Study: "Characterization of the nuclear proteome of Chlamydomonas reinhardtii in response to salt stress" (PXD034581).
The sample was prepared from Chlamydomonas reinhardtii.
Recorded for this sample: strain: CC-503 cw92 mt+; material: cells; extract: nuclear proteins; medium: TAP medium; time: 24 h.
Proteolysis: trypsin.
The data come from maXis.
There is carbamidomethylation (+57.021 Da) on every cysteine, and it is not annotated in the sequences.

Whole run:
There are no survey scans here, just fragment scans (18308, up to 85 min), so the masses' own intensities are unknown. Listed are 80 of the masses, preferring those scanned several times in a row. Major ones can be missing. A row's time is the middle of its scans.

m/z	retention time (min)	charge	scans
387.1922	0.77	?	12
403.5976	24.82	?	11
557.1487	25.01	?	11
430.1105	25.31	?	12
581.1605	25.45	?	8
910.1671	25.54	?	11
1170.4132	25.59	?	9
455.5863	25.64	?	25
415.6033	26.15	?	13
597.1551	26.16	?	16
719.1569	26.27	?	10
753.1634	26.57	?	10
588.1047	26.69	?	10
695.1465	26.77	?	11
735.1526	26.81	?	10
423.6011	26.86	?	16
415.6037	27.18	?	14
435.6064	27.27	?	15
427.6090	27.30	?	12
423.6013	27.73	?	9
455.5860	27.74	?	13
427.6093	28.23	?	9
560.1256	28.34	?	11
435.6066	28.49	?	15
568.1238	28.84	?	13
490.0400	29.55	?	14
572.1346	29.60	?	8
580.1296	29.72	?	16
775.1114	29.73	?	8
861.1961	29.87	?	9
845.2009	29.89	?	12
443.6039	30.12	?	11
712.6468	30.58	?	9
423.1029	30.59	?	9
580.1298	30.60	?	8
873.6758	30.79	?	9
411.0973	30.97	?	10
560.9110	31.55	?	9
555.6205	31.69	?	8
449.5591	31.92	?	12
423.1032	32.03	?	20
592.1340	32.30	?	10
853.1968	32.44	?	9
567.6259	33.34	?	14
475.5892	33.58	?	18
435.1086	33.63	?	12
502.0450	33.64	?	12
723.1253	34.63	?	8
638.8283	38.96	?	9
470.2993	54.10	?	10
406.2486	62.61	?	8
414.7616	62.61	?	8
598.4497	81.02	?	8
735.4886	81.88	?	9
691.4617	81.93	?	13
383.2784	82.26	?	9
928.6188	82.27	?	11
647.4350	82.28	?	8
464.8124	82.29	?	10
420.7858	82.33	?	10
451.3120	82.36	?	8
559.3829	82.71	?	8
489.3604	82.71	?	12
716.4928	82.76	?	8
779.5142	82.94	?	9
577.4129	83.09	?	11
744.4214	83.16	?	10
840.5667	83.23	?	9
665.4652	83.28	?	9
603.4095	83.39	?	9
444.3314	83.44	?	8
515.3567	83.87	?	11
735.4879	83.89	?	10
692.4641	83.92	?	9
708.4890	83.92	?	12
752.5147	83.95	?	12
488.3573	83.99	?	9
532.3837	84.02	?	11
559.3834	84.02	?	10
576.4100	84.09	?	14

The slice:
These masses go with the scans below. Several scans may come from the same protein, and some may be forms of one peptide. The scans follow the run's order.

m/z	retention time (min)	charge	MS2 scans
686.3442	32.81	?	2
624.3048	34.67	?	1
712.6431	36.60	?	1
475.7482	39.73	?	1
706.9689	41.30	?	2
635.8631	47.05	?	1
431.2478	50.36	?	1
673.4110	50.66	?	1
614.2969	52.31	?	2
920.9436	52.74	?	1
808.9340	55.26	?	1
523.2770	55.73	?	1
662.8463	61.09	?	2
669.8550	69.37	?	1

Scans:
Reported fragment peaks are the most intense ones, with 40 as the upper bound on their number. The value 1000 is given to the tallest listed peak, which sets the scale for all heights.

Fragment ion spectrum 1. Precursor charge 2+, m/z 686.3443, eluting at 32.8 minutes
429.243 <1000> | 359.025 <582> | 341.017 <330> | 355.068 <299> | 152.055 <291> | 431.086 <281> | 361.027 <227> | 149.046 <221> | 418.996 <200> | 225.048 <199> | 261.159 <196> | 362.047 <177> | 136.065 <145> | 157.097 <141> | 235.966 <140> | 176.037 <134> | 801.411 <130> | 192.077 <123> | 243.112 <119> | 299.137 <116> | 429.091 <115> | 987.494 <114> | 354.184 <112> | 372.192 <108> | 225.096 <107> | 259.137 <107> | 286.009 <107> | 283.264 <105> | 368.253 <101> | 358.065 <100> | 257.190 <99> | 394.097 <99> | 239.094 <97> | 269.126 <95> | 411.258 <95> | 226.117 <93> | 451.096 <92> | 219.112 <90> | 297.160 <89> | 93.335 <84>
Peak identities:
m/z 261.16: y3
m/z 429.24: y5
m/z 801.41: y9
m/z 157.10: b2
m/z 297.16: b4-18
m/z 226.12: internal PAG
Peptide call: VGTGAGGAGDTVPAGGK
Probability: 90%
Protein: BZIP domain-containing protein (CHLRE_16g680588v5, A0A2K3CU17)

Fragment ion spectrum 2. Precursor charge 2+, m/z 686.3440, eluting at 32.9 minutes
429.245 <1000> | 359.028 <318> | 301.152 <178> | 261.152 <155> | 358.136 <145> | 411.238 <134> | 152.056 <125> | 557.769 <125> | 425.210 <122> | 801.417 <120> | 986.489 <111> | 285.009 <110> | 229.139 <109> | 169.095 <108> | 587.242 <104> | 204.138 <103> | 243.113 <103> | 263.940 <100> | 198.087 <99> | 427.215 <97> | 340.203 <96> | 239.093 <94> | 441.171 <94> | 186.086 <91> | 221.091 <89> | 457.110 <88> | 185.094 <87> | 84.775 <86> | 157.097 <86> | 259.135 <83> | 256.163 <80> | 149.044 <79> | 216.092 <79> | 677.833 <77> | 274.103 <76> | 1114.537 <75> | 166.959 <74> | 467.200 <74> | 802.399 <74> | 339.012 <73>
The same precursor as scan 1 and at about the same time. Shared peaks include that scan's b2, y3, y5 and y9.
Peak identities:
m/z 204.14: y2
m/z 261.15: y3
m/z 429.25: y5
m/z 801.42: y9
m/z 986.49: y12
m/z 1114.54: y14
m/z 557.77: y14^2
m/z 157.10: b2
m/z 425.21: b6-18
m/z 677.83: p-17^2
m/z 186.09: internal GAG
m/z 274.10: internal GDT
Peptide call: VGTGAGGAGDTVPAGGK
Probability: 90%
Protein: BZIP domain-containing protein (CHLRE_16g680588v5, A0A2K3CU17)

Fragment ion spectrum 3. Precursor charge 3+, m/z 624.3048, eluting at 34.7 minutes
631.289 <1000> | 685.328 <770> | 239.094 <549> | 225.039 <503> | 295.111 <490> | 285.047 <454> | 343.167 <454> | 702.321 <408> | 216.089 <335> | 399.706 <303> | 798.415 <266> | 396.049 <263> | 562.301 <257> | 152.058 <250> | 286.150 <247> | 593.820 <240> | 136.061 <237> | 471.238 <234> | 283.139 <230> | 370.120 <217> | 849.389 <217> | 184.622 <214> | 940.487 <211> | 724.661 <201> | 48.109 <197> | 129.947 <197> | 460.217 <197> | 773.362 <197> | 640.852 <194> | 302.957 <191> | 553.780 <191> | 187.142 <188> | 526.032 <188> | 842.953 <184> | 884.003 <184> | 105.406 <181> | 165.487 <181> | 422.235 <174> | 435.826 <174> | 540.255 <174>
Peak identities:
m/z 460.22: y6
m/z 631.29: y9
m/z 702.32: y10
m/z 773.36: y11
m/z 286.15: b2
m/z 685.33: b6
m/z 343.17: b6^2
m/z 798.42: b7
m/z 399.71: b7^2
m/z 940.49: b9
m/z 849.39: y21-17^2
Peptide call: REAEQAIAAGTAAGGGGGGGGR
Probability: 90%
Protein: BZIP domain-containing protein (CHLRE_16g680588v5, A0A2K3CU17)

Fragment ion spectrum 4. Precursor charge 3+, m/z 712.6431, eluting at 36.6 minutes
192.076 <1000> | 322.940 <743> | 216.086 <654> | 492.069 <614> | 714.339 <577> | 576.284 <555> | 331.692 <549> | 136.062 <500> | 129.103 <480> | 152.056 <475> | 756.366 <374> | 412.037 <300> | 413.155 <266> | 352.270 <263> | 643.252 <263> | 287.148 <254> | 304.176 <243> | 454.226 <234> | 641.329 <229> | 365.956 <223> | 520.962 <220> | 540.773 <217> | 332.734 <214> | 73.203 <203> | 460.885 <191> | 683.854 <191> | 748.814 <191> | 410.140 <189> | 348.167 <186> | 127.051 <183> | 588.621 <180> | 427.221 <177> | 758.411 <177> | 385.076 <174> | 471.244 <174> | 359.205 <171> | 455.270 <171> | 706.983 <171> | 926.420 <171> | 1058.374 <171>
Peak identities:
m/z 359.21: y3
m/z 331.69: y5^2
m/z 455.27: b4
m/z 756.37: b7
Peptide call: QAVRADDDEDDEDFRPSR
Probability: 90%
Protein: BZIP domain-containing protein (CHLRE_16g680588v5, A0A2K3CU17)

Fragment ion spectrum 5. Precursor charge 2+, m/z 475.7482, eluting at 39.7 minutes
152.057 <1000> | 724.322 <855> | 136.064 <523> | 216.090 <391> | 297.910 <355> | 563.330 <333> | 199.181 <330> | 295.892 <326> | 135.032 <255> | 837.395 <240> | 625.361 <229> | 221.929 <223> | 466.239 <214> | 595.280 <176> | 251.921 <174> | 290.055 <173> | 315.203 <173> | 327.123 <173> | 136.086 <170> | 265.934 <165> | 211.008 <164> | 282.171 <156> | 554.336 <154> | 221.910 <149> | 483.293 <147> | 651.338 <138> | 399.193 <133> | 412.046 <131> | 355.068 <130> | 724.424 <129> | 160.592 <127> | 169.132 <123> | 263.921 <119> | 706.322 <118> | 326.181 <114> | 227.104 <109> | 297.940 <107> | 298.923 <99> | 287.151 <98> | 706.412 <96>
Peak identities:
m/z 466.24: y3
m/z 595.28: y4
m/z 724.32: y5
m/z 837.40: y6
m/z 706.32: y5-18
m/z 199.18: a2
Peptide call: LLEEQYR
Probability: 98%
Protein: BZIP domain-containing protein (CHLRE_16g680588v5, A0A2K3CU17)

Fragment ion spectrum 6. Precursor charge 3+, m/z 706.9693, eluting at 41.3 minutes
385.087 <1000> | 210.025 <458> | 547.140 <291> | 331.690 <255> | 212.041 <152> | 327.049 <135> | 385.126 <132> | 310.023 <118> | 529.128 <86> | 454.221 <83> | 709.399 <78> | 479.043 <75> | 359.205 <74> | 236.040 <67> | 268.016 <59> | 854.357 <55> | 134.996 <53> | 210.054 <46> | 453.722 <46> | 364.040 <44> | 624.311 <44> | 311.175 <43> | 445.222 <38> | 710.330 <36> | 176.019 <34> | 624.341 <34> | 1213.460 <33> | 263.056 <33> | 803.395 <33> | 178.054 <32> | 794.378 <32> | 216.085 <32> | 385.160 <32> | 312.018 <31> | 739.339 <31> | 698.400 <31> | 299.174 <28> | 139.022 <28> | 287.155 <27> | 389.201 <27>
Against scan 4, the neutral mass is about 17.02 Da lighter. Recurring here: scan 4's y3 and y5^2. Shifted by that mass: scan 4's b7 to 739.34.
Peak identities:
m/z 359.21: y3
m/z 331.69: y5^2
m/z 389.20: y6^2
m/z 453.72: y7^2
m/z 624.31: b6
m/z 739.34: b7
m/z 854.36: b8
m/z 1213.46: b11
Peptide call: (-17.03)-QAVRADDDEDDEDFRPSR
Probability: 90%
Protein: BZIP domain-containing protein (CHLRE_16g680588v5, A0A2K3CU17)

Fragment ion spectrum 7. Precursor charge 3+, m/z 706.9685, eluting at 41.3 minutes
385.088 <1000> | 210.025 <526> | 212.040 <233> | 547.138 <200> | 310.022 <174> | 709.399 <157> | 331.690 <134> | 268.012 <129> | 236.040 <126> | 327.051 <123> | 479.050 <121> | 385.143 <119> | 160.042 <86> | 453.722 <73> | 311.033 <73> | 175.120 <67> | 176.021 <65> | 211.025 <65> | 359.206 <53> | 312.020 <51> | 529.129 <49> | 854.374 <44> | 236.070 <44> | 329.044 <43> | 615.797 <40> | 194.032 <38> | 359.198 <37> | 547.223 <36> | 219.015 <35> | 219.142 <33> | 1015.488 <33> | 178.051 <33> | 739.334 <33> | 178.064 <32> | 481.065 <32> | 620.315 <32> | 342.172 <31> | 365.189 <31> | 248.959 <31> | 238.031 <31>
Same precursor as scan 6 and at about the same time. Recurring here: that scan's b7, b8, y3, y5^2 and y7^2.
Peak identities:
m/z 175.12: y1
m/z 359.21: y3
m/z 331.69: y5^2
m/z 453.72: y7^2
m/z 739.33: b7
m/z 854.37: b8
m/z 342.17: y3-17
Peptide call: (-17.03)-QAVRADDDEDDEDFRPSR
Probability: 90%
Protein: BZIP domain-containing protein (CHLRE_16g680588v5, A0A2K3CU17)

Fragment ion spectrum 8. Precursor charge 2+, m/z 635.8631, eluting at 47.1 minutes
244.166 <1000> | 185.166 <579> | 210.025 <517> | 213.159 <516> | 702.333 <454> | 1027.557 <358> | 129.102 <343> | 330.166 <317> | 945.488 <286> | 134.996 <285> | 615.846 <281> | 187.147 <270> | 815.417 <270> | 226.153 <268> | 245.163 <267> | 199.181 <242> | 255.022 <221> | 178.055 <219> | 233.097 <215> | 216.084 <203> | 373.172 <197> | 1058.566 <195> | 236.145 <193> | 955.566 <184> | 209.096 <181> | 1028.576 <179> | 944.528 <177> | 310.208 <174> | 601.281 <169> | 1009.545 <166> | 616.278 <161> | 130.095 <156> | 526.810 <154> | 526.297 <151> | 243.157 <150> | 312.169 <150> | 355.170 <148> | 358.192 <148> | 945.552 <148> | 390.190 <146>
Peak identities:
m/z 244.17: y2
m/z 945.49: y8
m/z 1058.57: y9
m/z 213.16: b2
m/z 1027.56: b9
m/z 129.10: y1-18
m/z 226.15: y2-18
m/z 1009.55: b9-18
m/z 185.17: a2
m/z 330.17: internal TLD
m/z 373.17: internal DEK
Peptide call: VLLTLDEKDPK
Probability: 90%
Protein: Uncharacterized protein (CHLRE_08g359750v5, A8JGF8)

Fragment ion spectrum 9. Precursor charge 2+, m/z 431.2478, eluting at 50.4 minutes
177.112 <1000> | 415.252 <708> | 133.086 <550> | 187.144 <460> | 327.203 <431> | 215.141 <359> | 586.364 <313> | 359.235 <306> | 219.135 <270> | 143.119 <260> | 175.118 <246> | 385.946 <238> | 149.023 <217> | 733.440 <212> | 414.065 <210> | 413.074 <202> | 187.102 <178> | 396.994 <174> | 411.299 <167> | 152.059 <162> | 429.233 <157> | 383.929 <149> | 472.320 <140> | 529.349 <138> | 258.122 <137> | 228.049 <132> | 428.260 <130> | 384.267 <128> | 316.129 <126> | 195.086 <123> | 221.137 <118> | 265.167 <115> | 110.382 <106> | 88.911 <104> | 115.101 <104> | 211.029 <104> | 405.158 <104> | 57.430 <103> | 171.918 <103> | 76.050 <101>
Peak identities:
m/z 175.12: y1
m/z 359.24: y3
m/z 472.32: y4
m/z 529.35: y5
m/z 586.36: y6
m/z 733.44: y7
m/z 258.12: b2-18
m/z 316.13: b3-17
Peptide call: QFGGILAR
Probability: 99%
Protein: Uncharacterized protein (CHLRE_06g270750v5, A0A2K3DND3)

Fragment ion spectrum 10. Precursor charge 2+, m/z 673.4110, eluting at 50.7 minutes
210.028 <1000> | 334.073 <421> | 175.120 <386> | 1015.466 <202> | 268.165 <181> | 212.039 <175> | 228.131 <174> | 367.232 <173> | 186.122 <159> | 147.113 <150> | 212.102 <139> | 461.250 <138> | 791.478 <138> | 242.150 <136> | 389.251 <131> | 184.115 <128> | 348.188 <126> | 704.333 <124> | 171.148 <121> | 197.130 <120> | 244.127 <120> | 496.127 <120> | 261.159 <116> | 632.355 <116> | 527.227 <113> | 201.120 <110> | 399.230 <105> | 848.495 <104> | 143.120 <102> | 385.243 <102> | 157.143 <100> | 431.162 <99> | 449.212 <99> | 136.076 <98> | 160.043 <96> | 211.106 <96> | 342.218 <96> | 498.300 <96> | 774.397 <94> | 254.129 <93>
Peak identities:
m/z 147.11: y1
m/z 791.48: y7
m/z 242.15: b2
m/z 201.12: y2-17
Peptide call: LQTLVFKQGLAK
Probability: 45%
Protein: Uncharacterized protein (CHLRE_08g359750v5, A8JGF8), if the peptide is right

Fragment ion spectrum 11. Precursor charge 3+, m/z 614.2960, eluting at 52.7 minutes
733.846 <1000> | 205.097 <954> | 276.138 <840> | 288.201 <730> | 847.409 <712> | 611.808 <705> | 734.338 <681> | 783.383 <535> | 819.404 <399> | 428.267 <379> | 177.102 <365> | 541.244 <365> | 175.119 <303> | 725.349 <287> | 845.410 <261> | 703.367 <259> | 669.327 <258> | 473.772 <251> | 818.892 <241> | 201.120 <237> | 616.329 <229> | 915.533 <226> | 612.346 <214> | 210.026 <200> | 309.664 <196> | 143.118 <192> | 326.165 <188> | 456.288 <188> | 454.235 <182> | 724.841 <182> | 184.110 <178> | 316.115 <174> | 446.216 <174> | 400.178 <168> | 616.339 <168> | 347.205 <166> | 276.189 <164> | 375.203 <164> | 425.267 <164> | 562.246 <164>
Peak identities:
m/z 175.12: y1
m/z 309.66: y5^2
m/z 611.81: y11^2
m/z 669.33: y12^2
m/z 733.85: y13^2
m/z 783.38: y14^2
m/z 818.89: y15^2
m/z 847.41: y16^2
m/z 205.10: b2
m/z 276.14: b3
m/z 375.20: b4
m/z 724.84: y13-18^2
m/z 177.10: a2
m/z 347.21: a4
m/z 316.12: internal EDA
m/z 725.35: y13-18^2 M+1
Peptide call: FGAVEDAFVATDRETGR
Probability: 99%
Protein: RRM domain-containing protein (CHLRE_09g392350v5, A0A2K3DDE6)

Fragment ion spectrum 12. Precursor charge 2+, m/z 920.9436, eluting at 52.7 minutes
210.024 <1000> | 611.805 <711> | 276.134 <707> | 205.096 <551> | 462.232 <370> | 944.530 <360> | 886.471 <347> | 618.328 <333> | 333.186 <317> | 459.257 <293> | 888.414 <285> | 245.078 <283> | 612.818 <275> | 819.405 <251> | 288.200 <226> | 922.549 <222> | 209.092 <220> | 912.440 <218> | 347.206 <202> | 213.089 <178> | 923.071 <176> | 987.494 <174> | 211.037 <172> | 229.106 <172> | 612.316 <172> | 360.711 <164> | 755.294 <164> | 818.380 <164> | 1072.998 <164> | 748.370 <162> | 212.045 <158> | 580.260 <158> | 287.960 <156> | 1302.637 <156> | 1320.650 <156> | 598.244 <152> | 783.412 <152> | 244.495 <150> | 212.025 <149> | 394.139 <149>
Same neutral mass as scan 11, in a different charge state and at about the same time. The peaks in common include scan 11's b2, b3 and y11^2.
Peak identities:
m/z 333.19: y3
m/z 462.23: y4
m/z 618.33: y5
m/z 611.81: y11^2
m/z 205.10: b2
m/z 276.13: b3
m/z 888.41: y8-17
m/z 987.49: y9-17
m/z 912.44: p-17^2
Peptide call: FGAVEDAFVATDRETGR
Probability: 90%
Protein: RRM domain-containing protein (CHLRE_09g392350v5, A0A2K3DDE6)

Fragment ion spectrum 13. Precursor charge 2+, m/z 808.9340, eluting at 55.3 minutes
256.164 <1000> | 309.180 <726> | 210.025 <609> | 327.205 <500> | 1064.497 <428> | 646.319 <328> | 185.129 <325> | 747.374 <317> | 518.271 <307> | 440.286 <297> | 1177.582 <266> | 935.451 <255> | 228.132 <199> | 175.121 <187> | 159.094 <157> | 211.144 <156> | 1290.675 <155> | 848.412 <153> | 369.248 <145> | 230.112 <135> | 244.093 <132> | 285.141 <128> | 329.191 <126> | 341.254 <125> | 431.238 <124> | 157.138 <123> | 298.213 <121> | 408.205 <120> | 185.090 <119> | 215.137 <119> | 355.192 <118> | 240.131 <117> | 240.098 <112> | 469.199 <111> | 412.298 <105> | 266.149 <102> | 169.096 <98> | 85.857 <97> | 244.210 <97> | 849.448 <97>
Peak identities:
m/z 175.12: y1
m/z 431.24: y3
m/z 518.27: y4
m/z 646.32: y5
m/z 747.37: y6
m/z 848.41: y7
m/z 935.45: y8
m/z 1064.50: y9
m/z 1177.58: y10
m/z 1290.68: y11
m/z 256.16: b3
m/z 327.21: b4
m/z 440.29: b5
m/z 185.13: internal AL
m/z 230.11: internal TQ
m/z 298.21: internal LAL
m/z 369.25: internal ALAL
Peptide call: AALALLESTTQSQQR
Probability: 99%
Protein: BZIP domain-containing protein (CHLRE_16g680588v5, A0A2K3CU17)

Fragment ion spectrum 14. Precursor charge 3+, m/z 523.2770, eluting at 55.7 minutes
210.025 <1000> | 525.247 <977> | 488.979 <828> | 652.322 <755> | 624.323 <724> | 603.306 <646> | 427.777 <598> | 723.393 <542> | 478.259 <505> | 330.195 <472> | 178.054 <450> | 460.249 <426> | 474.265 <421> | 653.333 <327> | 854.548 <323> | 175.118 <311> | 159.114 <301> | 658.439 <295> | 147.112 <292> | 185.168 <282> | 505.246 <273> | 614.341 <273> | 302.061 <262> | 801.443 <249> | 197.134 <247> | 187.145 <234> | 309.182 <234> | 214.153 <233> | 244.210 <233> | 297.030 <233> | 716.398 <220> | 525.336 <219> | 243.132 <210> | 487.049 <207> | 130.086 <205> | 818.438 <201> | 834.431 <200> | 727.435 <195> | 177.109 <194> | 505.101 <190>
Peak identities:
m/z 147.11: y1
m/z 474.27: y5
m/z 603.31: y6
m/z 716.40: y7
m/z 505.25: b5
m/z 652.32: b6
m/z 130.09: y1-17
m/z 834.43: b8-18
m/z 624.32: a6
Peptide call: SRGFGFVTLEANAAK
Probability: 90%
Protein: RRM domain-containing protein (CHLRE_09g392350v5, A0A2K3DDE6)

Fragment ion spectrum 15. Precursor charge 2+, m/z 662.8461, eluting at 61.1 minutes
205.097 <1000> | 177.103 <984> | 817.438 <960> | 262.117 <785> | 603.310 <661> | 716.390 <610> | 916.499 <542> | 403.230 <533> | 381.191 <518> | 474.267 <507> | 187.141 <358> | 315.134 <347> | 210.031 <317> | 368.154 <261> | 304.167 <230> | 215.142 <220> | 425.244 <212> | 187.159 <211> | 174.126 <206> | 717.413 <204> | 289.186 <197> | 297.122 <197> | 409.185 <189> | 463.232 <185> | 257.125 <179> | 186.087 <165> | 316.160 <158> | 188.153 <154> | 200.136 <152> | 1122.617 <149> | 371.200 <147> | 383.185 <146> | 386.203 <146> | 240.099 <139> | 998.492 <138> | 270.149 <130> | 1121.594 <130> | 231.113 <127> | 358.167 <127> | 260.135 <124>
Against scan 14, the neutral mass is about 243.13 Da lighter. Shared peaks include that scan's y5, y6 and y7. Shifted by that mass: scan 14's b5 to 262.12 (b3 here), b6 to 409.19 (b4 here).
Peak identities:
m/z 289.19: y3
m/z 403.23: y4
m/z 474.27: y5
m/z 603.31: y6
m/z 716.39: y7
m/z 817.44: y8
m/z 916.50: y9
m/z 205.10: b2
m/z 262.12: b3
m/z 409.19: b4
m/z 386.20: y4-17
m/z 177.10: a2
m/z 381.19: a4
m/z 186.09: internal AN
m/z 257.13: internal ANA
m/z 304.17: internal GFV
Peptide call: GFGFVTLEANAAK
Probability: 99%
Protein: RRM domain-containing protein (CHLRE_09g392350v5, A0A2K3DDE6)

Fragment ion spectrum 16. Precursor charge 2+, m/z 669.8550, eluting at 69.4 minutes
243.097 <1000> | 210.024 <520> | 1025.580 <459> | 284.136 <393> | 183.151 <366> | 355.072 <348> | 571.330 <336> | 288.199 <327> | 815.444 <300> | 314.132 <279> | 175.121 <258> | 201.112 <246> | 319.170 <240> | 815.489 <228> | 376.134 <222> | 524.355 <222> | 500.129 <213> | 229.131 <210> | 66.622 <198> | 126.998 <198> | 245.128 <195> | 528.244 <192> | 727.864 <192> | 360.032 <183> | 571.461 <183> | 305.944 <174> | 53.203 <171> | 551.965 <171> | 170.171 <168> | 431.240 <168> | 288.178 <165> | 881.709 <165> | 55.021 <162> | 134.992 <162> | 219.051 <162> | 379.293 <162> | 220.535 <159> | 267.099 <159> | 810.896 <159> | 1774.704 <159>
Peak identities:
m/z 175.12: y1
m/z 288.20: y2
m/z 571.33: y5
m/z 815.44: y7
m/z 1025.58: y9
m/z 243.10: b2
m/z 314.13: b3
m/z 528.24: internal PFPAD
Peptide call: (+42.01)-AEAPIPFPADLR
Probability: 99%
Protein: Uncharacterized protein (CHLRE_06g270750v5, A0A2K3DND3)

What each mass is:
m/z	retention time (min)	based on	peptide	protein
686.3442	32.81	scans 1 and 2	VGTGAGGAGDTVPAGGK	BZIP domain-containing protein (A0A2K3CU17)
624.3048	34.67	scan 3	REAEQAIAAGTAAGGGGGGGGR	BZIP domain-containing protein (A0A2K3CU17)
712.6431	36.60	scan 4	QAVRADDDEDDEDFRPSR	BZIP domain-containing protein (A0A2K3CU17)
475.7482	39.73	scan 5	LLEEQYR	BZIP domain-containing protein (A0A2K3CU17)
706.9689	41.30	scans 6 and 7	(-17.03)-QAVRADDDEDDEDFRPSR	BZIP domain-containing protein (A0A2K3CU17)
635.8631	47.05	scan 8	VLLTLDEKDPK	Uncharacterized protein (A8JGF8)
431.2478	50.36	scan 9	QFGGILAR	Uncharacterized protein (A0A2K3DND3)
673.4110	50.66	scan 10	LQTLVFKQGLAK (only a guess)	Uncharacterized protein (A8JGF8), if the peptide is right
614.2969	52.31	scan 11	FGAVEDAFVATDRETGR	RRM domain-containing protein (A0A2K3DDE6)
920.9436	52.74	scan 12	FGAVEDAFVATDRETGR	RRM domain-containing protein (A0A2K3DDE6)
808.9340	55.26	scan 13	AALALLESTTQSQQR	BZIP domain-containing protein (A0A2K3CU17)
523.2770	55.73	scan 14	SRGFGFVTLEANAAK	RRM domain-containing protein (A0A2K3DDE6)
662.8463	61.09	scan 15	GFGFVTLEANAAK	RRM domain-containing protein (A0A2K3DDE6)
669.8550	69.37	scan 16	(+42.01)-AEAPIPFPADLR	Uncharacterized protein (A0A2K3DND3)

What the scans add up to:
- Scans 1, 2, 3, 4, 5, 6, 7 and 13: 5 peptides of BZIP domain-containing protein (CHLRE_16g680588v5, A0A2K3CU17). These scans cover residues 164-185, 189-206, 328-342, 353-359 and 379-395 of its 395 residues.
- Scans 9 and 16: 2 peptides of Uncharacterized protein (CHLRE_06g270750v5, A0A2K3DND3). These scans cover residues 2-13 and 29-36 of its 887 residues.
- Scans 11, 12, 14 and 15: 3 peptides of RRM domain-containing protein (CHLRE_09g392350v5, A0A2K3DDE6). These scans cover residues 26-57 of its 170 residues.